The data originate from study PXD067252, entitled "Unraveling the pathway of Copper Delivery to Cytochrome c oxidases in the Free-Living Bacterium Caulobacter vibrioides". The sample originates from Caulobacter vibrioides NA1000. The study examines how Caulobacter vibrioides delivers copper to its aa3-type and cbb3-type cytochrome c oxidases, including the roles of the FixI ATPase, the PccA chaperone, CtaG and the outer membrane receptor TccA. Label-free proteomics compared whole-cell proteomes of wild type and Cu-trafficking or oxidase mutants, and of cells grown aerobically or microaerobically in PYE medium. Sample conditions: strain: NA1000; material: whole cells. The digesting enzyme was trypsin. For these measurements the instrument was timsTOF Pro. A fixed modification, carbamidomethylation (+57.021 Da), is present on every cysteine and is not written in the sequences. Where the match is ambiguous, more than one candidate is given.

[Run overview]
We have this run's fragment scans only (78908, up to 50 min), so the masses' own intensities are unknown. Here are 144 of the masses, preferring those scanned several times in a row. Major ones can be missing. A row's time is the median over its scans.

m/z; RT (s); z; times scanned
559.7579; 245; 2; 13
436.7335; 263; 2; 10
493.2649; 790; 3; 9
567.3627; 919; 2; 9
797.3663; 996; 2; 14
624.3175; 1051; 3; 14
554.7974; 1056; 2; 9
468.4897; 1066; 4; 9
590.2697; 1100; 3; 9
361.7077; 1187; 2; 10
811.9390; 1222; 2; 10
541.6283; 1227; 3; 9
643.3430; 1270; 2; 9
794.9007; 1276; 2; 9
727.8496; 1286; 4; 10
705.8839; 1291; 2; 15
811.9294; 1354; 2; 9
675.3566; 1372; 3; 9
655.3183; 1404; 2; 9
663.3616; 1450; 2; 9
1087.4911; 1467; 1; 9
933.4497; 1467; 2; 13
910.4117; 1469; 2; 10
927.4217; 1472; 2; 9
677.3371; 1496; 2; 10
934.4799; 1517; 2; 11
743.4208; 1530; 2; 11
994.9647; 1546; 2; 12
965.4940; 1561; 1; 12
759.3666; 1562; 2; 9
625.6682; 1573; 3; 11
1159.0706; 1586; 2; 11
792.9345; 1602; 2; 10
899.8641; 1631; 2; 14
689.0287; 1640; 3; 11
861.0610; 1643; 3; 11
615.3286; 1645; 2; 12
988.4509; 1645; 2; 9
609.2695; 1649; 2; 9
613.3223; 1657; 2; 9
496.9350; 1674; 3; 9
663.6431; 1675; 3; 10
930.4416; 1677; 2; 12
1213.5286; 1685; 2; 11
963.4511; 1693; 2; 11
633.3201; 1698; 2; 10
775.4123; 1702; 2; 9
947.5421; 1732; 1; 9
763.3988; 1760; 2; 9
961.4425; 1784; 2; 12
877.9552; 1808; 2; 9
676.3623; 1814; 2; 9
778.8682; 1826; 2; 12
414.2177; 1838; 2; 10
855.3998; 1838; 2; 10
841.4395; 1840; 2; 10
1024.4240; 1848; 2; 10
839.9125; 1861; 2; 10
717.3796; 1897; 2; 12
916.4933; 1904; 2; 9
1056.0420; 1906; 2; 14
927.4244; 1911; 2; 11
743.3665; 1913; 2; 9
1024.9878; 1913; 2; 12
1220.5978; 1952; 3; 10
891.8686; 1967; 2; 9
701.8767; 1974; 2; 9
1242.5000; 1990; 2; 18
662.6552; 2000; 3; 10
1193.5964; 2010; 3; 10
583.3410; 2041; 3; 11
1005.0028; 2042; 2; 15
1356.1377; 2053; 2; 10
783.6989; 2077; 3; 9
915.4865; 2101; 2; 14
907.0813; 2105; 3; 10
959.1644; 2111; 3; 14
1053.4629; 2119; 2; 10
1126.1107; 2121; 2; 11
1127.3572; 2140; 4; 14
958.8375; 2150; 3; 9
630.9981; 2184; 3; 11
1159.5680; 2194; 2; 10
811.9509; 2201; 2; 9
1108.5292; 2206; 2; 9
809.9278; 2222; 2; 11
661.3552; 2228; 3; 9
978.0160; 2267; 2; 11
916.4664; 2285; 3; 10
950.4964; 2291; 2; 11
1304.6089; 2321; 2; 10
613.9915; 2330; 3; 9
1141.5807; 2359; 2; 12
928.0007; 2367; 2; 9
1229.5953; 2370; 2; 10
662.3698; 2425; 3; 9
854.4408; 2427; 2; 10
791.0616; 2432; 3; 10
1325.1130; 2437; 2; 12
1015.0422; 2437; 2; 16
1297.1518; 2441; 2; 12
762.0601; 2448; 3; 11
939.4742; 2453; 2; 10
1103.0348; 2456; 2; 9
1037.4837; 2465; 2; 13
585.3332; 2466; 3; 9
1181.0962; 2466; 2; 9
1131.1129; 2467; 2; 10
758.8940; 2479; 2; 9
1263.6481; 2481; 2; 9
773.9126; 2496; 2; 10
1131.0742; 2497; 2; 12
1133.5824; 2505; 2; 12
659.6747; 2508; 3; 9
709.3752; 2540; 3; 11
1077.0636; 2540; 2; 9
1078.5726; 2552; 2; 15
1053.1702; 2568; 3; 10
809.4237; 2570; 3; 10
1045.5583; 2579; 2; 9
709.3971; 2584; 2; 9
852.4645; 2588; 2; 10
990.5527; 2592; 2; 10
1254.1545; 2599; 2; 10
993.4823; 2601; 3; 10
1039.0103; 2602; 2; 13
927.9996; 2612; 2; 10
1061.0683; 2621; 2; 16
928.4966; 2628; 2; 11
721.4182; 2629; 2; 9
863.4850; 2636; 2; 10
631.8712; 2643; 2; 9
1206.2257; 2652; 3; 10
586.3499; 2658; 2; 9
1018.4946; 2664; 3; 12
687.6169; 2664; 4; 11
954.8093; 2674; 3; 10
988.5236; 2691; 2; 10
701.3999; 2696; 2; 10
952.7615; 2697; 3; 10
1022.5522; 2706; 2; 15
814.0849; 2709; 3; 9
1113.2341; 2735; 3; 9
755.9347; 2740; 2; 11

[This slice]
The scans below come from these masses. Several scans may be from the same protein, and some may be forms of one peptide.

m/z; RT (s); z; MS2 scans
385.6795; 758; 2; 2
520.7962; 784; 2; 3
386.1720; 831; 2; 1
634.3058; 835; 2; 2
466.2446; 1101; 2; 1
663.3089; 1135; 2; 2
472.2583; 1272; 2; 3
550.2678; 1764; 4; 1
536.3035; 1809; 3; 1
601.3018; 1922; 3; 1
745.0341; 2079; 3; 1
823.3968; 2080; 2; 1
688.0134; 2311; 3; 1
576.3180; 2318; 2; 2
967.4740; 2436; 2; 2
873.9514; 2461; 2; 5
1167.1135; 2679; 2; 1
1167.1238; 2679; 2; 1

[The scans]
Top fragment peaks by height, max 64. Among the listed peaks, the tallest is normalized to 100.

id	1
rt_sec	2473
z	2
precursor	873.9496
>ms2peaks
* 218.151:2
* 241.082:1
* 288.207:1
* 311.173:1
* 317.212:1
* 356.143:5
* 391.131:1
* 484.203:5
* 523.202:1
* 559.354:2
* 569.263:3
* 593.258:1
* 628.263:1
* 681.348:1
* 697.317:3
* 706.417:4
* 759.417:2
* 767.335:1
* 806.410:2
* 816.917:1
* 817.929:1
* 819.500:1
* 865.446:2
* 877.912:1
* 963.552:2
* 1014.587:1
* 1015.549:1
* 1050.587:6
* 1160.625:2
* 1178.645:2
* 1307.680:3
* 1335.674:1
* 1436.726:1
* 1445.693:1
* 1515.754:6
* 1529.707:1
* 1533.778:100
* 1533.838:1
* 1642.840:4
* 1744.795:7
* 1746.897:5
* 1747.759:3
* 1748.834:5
ID: NVPEEQSGSIFELVAK - very high, 99%
Ion assignments:
y2 218.151
b3 311.173
int PEEQ 484.203
y5 559.354
b5 569.263
int PEEQSG 628.263
b6 697.317
y6 706.417
b7-NH3 767.335
y15²⁺ 816.917
y7 819.500
precursor-NH3²⁺ 865.446
y9 963.552
y10 1050.587
y11-H2O 1160.625
y11 1178.645
y12 1307.680
y13 1436.726
y14-H2O 1515.754
y14 1533.778
precursor 1746.897

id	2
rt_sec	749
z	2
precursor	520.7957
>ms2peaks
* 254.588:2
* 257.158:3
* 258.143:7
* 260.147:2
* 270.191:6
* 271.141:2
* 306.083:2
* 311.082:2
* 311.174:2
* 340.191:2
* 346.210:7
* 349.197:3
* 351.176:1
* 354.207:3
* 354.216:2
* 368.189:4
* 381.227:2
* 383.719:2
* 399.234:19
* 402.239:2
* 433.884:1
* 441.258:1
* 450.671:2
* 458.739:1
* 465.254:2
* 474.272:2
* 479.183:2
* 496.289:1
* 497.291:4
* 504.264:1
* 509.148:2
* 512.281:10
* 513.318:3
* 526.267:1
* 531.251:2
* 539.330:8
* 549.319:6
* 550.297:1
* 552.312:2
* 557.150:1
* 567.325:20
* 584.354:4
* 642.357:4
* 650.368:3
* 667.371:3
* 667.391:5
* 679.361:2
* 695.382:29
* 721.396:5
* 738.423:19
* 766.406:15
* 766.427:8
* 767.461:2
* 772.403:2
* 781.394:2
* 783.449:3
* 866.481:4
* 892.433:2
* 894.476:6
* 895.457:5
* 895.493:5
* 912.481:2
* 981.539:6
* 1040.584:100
ID: RLEPAQAQK - very high, 99%
Ion assignments:
y2-NH3 258.143
b2 270.191
int AQA 271.141
y3 346.210
b3-H2O 381.227
b7²⁺ 383.719
b3 399.234
y4 474.272
b4 496.289
precursor-NH3²⁺ 512.281
a5 539.330
b5-H2O 549.319
b5-NH3 550.297
b5 567.325
y6 642.357
a6 667.391
b6 695.382
a7 738.423
b7 766.427
y8-H2O 866.481
b8 894.476
precursor 1040.584

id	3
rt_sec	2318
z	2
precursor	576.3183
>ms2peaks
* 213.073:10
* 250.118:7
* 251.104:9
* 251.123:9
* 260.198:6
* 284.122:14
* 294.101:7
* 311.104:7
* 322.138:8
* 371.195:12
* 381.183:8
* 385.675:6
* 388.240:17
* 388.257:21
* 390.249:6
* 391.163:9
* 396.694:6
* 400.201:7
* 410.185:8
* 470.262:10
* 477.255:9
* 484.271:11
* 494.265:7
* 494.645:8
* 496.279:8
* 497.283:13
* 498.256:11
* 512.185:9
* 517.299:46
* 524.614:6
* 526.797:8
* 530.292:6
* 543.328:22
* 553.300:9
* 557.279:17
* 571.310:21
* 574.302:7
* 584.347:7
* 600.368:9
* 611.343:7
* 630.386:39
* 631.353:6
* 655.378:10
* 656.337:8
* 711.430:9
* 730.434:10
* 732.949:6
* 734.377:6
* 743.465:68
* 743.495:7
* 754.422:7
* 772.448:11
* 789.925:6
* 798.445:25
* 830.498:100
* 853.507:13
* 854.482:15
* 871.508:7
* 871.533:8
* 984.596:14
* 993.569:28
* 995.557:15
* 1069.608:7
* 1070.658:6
ID: SAYSLLEGAIK - very high, 99%
Ion assignments:
y2 260.198
b3 322.138
int LEGA 371.195
y4 388.257
b4-H2O 391.163
y9²⁺ 497.283
y5 517.299
y6 630.386
y7 743.465
y8 830.498
y9 993.569
Probable co-eluting peptide: MNPDAITLVVVADGRR/3 at m/z 576.31, with y3 388.240, y7 772.448, y8 871.508, y9 984.596

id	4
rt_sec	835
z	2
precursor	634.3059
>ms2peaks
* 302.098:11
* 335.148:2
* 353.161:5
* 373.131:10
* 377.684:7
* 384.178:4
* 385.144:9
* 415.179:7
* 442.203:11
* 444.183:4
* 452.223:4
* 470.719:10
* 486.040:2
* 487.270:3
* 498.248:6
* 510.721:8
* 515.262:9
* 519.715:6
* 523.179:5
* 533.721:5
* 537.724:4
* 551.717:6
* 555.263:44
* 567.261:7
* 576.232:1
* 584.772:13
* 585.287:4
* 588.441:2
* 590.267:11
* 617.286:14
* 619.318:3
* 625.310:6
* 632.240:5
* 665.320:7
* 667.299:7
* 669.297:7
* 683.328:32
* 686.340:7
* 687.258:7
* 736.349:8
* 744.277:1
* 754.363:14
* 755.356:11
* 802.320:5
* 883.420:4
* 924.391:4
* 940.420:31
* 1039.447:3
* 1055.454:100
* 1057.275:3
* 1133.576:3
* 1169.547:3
ID: SDLPATQFNM(ox)K - low, 60%
Ion assignments:
y6-NH3²⁺ 384.178
y4 555.263
b6 585.287
y5-CH4SO 619.318
y5 683.328

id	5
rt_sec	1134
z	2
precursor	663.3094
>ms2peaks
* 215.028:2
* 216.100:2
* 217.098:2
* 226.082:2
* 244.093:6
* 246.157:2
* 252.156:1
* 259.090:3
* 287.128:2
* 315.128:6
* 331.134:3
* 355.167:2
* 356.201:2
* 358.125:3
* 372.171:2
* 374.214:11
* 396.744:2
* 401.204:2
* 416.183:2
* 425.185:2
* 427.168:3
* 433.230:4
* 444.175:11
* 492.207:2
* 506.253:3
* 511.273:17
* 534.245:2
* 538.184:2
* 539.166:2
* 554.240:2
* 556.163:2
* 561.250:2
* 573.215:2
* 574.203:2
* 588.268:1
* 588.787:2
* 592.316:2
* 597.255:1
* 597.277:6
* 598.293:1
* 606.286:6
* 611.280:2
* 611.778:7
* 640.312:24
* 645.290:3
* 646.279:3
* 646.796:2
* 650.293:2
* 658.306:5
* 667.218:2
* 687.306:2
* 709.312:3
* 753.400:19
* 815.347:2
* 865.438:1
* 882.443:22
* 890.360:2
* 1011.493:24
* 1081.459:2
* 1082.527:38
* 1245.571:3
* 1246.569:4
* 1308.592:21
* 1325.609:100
ID: NEAEELEHQAR - very high, 99%
Ion assignments:
a2 216.100
b2-H2O 226.082
b2 244.093
y2 246.157
int EE 259.090
b3 315.128
y3-H2O 356.201
y3 374.214
b4 444.175
y8²⁺ 506.253
y4 511.273
b5 573.215
y10-H2O²⁺ 597.277
y10²⁺ 606.286
y5 640.312
y6 753.400
b7 815.347
y7 882.443
y8 1011.493
y9 1082.527
precursor 1325.609

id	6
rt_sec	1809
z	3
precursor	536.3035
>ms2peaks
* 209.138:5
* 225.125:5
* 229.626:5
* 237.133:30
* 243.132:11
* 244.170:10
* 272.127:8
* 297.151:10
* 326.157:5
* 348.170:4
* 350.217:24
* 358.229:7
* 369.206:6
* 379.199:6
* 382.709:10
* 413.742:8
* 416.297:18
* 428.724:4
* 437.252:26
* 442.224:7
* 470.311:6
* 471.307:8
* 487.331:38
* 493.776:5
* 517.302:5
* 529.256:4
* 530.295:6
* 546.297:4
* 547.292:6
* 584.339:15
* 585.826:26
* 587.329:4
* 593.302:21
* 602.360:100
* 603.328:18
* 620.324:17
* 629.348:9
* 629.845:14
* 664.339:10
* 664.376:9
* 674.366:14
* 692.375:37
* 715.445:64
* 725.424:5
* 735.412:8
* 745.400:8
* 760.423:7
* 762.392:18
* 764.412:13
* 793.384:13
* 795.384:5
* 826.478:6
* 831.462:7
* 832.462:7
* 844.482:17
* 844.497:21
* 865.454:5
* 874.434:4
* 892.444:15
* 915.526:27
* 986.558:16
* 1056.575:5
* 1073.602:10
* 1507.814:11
ID: VHLSPSAAEIDALKR - very high, 99%
Ion assignments:
a2 209.138
int EI-H2O 225.125
b2 237.133
int EI 243.132
y4²⁺ 244.170
b3 350.217
y6²⁺ 358.229
y7-H2O²⁺ 413.742
y3 416.297
b4 437.252
y4-NH3 470.311
y4 487.331
y9²⁺ 493.776
precursor-H2O³⁺ 530.295
y11²⁺ 585.826
y5 602.360
b6-H2O 603.328
y12²⁺ 629.348
a7 664.376
b7-H2O 674.366
b7 692.375
y6 715.445
b8-H2O 745.400
y7-H2O 826.478
y7 844.482
b9-H2O 874.434
b9 892.444
y8 915.526
y9 986.558
y10-NH3 1056.575
y10 1073.602
y14 1507.814

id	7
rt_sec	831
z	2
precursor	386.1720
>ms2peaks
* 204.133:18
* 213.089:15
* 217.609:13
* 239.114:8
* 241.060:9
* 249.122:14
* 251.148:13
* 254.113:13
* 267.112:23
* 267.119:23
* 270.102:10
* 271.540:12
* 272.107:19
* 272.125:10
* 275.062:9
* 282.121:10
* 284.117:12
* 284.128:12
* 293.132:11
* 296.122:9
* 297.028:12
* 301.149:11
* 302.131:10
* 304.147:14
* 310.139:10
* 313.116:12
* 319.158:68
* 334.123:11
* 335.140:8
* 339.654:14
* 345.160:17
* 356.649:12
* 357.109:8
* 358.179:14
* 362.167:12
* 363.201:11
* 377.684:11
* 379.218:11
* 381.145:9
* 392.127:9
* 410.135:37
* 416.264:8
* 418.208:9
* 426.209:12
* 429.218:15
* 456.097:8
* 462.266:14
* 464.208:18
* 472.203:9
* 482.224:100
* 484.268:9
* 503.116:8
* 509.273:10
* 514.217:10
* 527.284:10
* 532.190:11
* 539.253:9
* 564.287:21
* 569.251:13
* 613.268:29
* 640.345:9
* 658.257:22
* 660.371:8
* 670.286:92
ID: TGMYN(deam)GK - very high, 98%
Ion assignments:
y2 204.133
b3-H2O 272.107
y3-H2O 301.149
y3-NH3 302.131
y3 319.158
int MYN(deam) 410.135
y4 482.224
y5 613.268
y6 670.286

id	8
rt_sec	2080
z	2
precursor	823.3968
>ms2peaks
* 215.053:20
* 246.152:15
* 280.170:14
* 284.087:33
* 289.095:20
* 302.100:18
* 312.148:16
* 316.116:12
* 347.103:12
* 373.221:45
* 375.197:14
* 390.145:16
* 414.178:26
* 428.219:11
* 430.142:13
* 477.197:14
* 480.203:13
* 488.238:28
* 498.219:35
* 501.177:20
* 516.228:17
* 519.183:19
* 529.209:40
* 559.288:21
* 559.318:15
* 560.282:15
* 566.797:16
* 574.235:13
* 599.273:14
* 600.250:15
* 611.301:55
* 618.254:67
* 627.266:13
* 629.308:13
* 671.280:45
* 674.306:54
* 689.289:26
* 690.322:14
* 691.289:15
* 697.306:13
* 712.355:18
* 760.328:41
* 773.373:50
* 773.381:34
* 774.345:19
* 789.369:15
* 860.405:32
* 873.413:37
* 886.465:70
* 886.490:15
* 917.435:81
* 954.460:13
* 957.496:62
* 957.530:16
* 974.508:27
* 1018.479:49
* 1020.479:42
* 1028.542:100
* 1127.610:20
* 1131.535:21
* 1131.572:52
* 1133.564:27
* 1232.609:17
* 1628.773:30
ID: ACGETVAAIVDADPTR - very high, 99%
Ion assignments:
b3 289.095
int CGE 347.103
y3 373.221
y4 488.238
b5-H2O 501.177
b5 519.183
y5 559.288
b6-H2O 600.250
b6 618.254
b7-H2O 671.280
y6 674.306
b7 689.289
b8 760.328
y7 773.381
b9 873.413
y8 886.465
b10-H2O 954.460
y9 957.496
y10 1028.542
y11 1127.610
Probable co-eluting peptide: EGDITLTGADDIAEAR/2 at m/z 823.90, with b3 302.100, y3 375.197, b5 516.228, y5 559.318, y7 789.369, y8 860.405, y9 917.435, y10 1018.479, y12 1232.609

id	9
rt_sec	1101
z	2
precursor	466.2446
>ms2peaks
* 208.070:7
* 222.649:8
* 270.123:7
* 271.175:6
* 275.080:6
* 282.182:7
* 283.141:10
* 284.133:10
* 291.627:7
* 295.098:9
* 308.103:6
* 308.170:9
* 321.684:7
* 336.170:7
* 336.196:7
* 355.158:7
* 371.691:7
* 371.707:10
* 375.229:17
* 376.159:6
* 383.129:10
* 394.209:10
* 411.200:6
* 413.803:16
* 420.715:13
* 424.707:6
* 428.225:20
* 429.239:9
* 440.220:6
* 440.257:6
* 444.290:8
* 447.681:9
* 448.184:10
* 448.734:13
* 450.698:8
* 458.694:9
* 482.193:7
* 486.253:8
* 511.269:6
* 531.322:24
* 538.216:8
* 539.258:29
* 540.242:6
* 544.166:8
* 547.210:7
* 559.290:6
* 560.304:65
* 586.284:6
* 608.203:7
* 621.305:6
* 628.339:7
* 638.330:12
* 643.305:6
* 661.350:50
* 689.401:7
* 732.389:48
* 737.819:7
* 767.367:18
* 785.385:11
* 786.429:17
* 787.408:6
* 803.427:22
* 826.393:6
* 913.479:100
ID: unidentified

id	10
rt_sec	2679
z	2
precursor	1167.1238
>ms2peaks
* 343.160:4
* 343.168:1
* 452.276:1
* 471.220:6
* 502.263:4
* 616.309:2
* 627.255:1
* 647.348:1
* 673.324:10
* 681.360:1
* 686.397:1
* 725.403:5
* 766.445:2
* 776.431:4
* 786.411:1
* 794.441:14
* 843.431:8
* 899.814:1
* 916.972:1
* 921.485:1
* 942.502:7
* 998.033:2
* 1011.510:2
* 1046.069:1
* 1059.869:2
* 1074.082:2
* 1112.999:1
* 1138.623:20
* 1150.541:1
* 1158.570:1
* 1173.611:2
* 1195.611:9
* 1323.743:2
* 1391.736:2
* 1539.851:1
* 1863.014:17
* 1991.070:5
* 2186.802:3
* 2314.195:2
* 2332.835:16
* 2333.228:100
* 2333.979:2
ID: DAGVQPIIGCAIPVVGIGGGPTER - very high, 99%
Ion assignments:
b4 343.160
b5 471.220
y4 502.263
y6 616.309
y7 673.324
b7 681.360
a8 766.445
b8-H2O 776.431
y8 786.411
b8 794.441
y9 843.431
y10 942.502
y22²⁺ 1074.082
y12 1138.623
b12 1195.611
b14 1391.736
y19 1863.014
y20 1991.070
precursor 2333.228

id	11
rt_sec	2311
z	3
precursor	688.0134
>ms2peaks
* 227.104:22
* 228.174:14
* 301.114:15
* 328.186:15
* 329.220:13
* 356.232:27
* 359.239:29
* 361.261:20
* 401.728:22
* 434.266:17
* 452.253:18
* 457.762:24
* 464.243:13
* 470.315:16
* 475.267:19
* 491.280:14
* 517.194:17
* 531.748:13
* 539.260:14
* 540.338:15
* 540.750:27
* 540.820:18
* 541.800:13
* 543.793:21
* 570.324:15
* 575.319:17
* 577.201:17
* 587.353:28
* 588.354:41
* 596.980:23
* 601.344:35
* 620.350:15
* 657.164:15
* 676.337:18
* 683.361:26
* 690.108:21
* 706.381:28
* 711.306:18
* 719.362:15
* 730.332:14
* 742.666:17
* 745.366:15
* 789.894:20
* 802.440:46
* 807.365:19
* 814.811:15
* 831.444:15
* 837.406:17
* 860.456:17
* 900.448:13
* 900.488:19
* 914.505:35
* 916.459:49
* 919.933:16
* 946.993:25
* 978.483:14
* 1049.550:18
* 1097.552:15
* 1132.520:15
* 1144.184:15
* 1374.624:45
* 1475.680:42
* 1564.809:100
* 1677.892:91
ID: KLFADLPEACDNTLDIAR - high, 90%
Ion assignments:
y3 359.239
a3 361.261
y7²⁺ 401.728
y9²⁺ 539.260
y5-NH3 570.324
b5 575.319
y5 587.353
y7 802.440
y15²⁺ 837.406
y8-NH3 900.448
b8 914.505
b12 1374.624
b13 1475.680

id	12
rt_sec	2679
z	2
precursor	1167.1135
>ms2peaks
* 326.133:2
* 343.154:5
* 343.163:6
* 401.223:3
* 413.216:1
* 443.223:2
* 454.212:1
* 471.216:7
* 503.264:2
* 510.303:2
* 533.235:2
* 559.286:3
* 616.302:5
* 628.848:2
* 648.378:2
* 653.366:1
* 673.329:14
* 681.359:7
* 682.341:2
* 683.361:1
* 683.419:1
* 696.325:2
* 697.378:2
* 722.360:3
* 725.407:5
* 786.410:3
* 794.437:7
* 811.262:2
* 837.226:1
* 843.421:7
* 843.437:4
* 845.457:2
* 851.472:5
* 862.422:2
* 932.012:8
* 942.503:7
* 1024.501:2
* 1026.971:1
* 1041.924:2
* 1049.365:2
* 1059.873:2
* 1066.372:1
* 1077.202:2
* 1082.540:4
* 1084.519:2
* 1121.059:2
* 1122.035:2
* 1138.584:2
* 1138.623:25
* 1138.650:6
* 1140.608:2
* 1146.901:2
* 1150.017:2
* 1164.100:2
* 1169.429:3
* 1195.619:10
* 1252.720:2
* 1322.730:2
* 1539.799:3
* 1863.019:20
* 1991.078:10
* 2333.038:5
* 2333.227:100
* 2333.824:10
Same precursor as scan 10 and at about the same time. The peaks in common include that scan's y6, y7, y8, y9, y10, y12, y19 and y20.
ID: DAGVQPIIGCAIPVVGIGGGPTER - very high, 99%
Ion assignments:
b4 343.163
a5 443.223
b5 471.216
y5 559.286
y6 616.302
y14-NH3²⁺ 653.366
y7 673.329
b7 681.359
y8 786.410
b8 794.437
y9 843.437
b9 851.472
y19²⁺ 932.012
y10 942.503
b11 1082.540
y12 1138.623
b12 1195.619
y14 1322.730
y16 1539.799
y19 1863.019
y20 1991.078
precursor 2333.227

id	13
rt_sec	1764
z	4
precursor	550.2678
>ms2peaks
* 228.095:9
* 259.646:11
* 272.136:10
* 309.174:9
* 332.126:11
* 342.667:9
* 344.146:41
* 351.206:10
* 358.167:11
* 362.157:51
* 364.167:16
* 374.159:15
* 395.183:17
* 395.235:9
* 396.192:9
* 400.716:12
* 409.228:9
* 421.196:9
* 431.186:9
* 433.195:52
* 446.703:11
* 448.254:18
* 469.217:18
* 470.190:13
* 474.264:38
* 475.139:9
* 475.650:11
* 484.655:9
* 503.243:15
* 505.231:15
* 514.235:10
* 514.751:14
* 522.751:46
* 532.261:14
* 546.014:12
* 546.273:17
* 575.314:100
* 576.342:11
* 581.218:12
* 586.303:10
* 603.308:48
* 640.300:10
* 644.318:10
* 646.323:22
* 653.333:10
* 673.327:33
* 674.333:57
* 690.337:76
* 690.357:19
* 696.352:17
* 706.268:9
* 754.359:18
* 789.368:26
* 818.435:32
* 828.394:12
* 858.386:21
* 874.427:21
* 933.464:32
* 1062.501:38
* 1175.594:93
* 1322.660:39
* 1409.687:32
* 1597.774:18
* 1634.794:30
ID: SHHALGAN(deam)SFIEDKDTGELR - very high, 98%
Ion assignments:
b3-H2O 344.146
b3 362.157
b8²⁺ 395.183
y7-H2O²⁺ 400.716
b4 433.195
y4 474.264
int FIED 505.231
y9-H2O²⁺ 522.751
precursor-NH3⁴⁺ 546.014
b5 546.273
y5 575.314
b6 603.308
y6-NH3 673.327
b7 674.333
y6 690.337
y12-H2O²⁺ 696.352
y13-NH3²⁺ 754.359
b8 789.368
y7 818.435
b9-H2O 858.386
y16-H2O²⁺ 874.427
y8 933.464
y9 1062.501
y10 1175.594
y11 1322.660
y12 1409.687
y15-H2O 1634.794

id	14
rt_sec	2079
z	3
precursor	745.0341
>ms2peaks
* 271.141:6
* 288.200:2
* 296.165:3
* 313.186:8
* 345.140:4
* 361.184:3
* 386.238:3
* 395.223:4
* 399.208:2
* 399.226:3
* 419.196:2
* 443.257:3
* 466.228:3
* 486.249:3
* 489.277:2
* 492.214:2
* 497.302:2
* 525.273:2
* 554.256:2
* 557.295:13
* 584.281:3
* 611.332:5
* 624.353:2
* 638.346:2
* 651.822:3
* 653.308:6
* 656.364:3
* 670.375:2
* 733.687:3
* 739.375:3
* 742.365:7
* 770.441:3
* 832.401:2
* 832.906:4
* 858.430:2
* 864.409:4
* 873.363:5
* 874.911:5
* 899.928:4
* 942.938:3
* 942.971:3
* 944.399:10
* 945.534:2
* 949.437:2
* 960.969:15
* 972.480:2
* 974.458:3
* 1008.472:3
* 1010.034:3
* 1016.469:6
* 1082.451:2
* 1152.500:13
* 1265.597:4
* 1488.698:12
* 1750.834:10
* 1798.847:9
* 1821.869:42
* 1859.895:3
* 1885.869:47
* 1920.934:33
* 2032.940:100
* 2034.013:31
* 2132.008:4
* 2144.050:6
ID: AQIVASADVLIAHAQSCHADR - high, 90%
Ion assignments:
b3-NH3 296.165
b3 313.186
int ASAD 345.140
y3 361.184
b4-NH3 395.223
int ADVL 399.226
y13²⁺ 739.375
y15²⁺ 832.401
y15²⁺ isotope 832.906
y7 873.363
y8 944.399
y18²⁺ 960.969
b19²⁺ 972.480
y10 1152.500
y11 1265.597
y16 1750.834
y17 1821.869
y18 1920.934
y19 2034.013
y20-H2O 2144.050

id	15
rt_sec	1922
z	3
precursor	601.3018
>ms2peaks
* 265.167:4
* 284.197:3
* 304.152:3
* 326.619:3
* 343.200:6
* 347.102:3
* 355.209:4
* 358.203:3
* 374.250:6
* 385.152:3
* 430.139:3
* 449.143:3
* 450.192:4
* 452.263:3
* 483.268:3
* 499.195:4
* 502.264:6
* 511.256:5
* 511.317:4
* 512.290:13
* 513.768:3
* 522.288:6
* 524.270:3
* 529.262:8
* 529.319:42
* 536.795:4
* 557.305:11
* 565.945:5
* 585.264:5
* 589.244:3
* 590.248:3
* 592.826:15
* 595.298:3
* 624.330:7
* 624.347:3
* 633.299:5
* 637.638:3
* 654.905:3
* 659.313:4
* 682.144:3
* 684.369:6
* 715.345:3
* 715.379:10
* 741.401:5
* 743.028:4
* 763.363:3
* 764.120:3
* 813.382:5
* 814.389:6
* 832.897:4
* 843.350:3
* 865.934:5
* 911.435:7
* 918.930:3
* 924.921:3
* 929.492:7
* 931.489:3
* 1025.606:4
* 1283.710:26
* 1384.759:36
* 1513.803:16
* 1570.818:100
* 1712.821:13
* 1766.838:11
Against scan 8, this peptide measures about 156.10 Da heavier. Moved by the same mass: scan 8's y3 to 529.319 (y4 here), y5 to 715.379 (y6 here), y7 to 929.492 (y8 here), y11 to 1283.710 (y12 here).
ID: ACGETVAAIVDADPTRR - very high, 99%
Ion assignments:
y4²⁺ 265.167
int AIV 284.197
int TVAA 343.200
int CGE 347.102
int PTR 355.209
y6²⁺ 358.203
y4-H2O 511.317
y4-NH3 512.290
y4 529.319
y10²⁺ 557.305
y11²⁺ 592.826
precursor-H2O³⁺ 595.298
y13-NH3²⁺ 684.369
y6 715.379
y7-NH3 813.382
b16²⁺ 814.389
y16²⁺ 865.934
y8 929.492
y12 1283.710
y13 1384.759
y14 1513.803
y15 1570.818
y16-H2O 1712.821

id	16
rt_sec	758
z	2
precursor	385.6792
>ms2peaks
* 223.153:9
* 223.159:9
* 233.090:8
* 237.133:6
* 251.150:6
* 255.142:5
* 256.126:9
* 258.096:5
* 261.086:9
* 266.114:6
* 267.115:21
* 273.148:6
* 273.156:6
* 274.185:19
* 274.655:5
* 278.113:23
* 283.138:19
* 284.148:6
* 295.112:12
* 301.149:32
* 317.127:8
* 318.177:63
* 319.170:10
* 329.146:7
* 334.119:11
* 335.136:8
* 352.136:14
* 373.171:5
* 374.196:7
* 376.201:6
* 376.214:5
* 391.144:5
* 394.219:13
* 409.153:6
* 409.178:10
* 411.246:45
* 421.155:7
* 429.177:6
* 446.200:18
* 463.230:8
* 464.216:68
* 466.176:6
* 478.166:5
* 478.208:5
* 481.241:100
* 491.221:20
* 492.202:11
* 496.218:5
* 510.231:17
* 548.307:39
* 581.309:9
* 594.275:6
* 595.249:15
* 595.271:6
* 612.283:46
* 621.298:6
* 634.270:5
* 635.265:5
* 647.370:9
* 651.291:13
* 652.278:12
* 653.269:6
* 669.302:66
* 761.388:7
Against scan 7, the neutral mass is about 0.99 Da lighter. Moved by the same mass: that scan's y3 to 318.177, y4 to 481.241, y5 to 612.283, y6 to 669.302.
ID: TGMYNGK - very high, 98%
Ion assignments:
int MY-CO 267.115
int YN 278.113
int MY 295.112
y3-NH3 301.149
y3 318.177
int YNG 335.136
int GMY 352.136
int MYN 409.153
y4-H2O 463.230
y4-NH3 464.216
int GMYN 466.176
y4 481.241
y5-NH3 595.249
y5 612.283
y6-NH3 652.278
y6 669.302
Probable co-eluting peptide: HLSGDVHHVR/3 at m/z 386.21, with b2 251.150, y2 274.185, y3 411.246, b5 510.231, y4 548.307, y5 647.370

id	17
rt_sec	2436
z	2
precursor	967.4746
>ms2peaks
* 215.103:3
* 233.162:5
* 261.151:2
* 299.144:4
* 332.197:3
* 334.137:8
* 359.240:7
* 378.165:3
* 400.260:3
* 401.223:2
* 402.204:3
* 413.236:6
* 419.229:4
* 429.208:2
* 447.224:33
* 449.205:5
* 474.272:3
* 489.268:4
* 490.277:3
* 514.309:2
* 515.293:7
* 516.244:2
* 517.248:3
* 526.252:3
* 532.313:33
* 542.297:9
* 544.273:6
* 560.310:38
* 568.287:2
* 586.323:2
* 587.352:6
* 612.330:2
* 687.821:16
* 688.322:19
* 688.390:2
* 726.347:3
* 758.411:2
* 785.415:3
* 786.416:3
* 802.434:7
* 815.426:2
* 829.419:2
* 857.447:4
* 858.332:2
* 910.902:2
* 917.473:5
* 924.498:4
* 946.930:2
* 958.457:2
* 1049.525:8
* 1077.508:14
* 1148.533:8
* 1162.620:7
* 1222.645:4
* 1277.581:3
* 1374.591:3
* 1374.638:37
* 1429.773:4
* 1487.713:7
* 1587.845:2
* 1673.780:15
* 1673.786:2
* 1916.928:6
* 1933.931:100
Relative to scan 11, this peptide measures about 128.08 Da lighter. Recurring here: that scan's y3, y5 and y7. Moved by the same mass: scan 11's b5 to 447.224 (b4 here), b8 to 786.416 (b7 here).
ID: LFADLPEACDNTLDIAR - very high, 99%
Ion assignments:
a2 233.162
b3 332.197
y3 359.240
a4 419.229
b4-H2O 429.208
b4 447.224
y4 474.272
a5 532.313
b5-H2O 542.297
b5 560.310
y5 587.352
y12²⁺ 687.821
y12²⁺ isotope 688.322
y6 688.390
a7 758.411
y7-NH3 785.415
b7 786.416
y7 802.434
b8 857.447
y8 917.473
precursor-H2O²⁺ 958.457
y9 1077.508
y10 1148.533
y11 1277.581
y12 1374.638
y13 1487.713
y15 1673.780
precursor 1933.931
Probable co-eluting peptide: DVYAFDPAPVQLTPDER/2 at m/z 966.97, with b2 215.103, b3 378.165, b4 449.205, y4 516.244, y11 1222.645

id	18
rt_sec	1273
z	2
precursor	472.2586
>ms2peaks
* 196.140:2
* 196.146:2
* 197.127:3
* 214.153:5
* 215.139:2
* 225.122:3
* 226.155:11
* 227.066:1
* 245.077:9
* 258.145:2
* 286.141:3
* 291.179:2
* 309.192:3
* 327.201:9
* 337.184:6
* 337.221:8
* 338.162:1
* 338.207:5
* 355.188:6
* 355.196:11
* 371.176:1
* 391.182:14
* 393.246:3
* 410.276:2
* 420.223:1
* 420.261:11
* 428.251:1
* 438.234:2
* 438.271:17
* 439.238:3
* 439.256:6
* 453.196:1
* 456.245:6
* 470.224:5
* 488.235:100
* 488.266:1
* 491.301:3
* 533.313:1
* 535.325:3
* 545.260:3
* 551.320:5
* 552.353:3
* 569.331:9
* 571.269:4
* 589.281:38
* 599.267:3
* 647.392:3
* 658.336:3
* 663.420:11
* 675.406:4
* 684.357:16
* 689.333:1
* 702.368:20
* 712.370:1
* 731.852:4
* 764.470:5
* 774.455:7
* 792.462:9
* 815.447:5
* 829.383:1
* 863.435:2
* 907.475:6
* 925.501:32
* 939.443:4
ID: QILTPKED - very high, 99%
Ion assignments:
int LT-H2O 197.127
a2 214.153
int LT 215.139
b2-NH3 225.122
int PK 226.155
y2-H2O 245.077
int KE 258.145
y5-H2O²⁺ 286.141
int TPK-H2O 309.192
int TPK 327.201
b3-H2O 337.221
b3-NH3 338.207
int PKE 355.196
y3 391.182
b4-H2O 438.271
b4-NH3 439.256
int TPKE 456.245
y4-H2O 470.224
y4 488.235
b5-H2O 535.325
y5-H2O 571.269
y5 589.281
b6-H2O 663.420
y6-H2O 684.357
y6 702.368
b7-H2O 792.462
y7 815.447

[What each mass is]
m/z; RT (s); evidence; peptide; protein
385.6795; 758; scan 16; TGMYNGK; rpmF
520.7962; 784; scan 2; RLEPAQAQK; dnaE1
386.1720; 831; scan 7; TGMYN(deam)GK; rpmF
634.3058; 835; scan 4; SDLPATQFNM(ox)K (uncertain); dnaE1, if the peptide is right
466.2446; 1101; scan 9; unknown; -
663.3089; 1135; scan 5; NEAEELEHQAR; dnaE1
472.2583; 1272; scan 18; QILTPKED; rpmF
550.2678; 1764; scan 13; SHHALGAN(deam)SFIEDKDTGELR; rpmF
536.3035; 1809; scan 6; VHLSPSAAEIDALKR; dnaE1
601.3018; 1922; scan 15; ACGETVAAIVDADPTRR; perB
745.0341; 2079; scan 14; AQIVASADVLIAHAQSCHADR; dnaE1
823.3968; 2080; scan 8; ACGETVAAIVDADPTR; perB
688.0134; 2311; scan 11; KLFADLPEACDNTLDIAR; dnaE1
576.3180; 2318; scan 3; SAYSLLEGAIK; dnaE1
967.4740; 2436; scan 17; LFADLPEACDNTLDIAR; dnaE1
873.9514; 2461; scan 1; NVPEEQSGSIFELVAK; dnaE1
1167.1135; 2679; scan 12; DAGVQPIIGCAIPVVGIGGGPTER; dnaE1
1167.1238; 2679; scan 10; DAGVQPIIGCAIPVVGIGGGPTER; dnaE1

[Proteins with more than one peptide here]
- Scans 1, 2, 3, 5, 6, 10, 11, 12, 14 and 17: 9 peptides of DNA polymerase III subunit alpha (dnaE1, B8GWS6). These scans cover residues 16-26, 62-85, 255-272, 295-305, 728-743, 888-908 and 1074-1097 of its 1143 residues. Scan 4 may belong here too.
- Scans 7, 13, 16 and 18: 3 peptides of Large ribosomal subunit protein bL32 (rpmF, B8GW65). These scans cover residues 18-37 and 46-60 of its 60 residues.
- Scans 8 and 15: 2 peptides of UDP-perosamine 4-acetyl transferase PerB (perB, A0A0H3C781). These scans cover residues 28-44 of its 215 residues.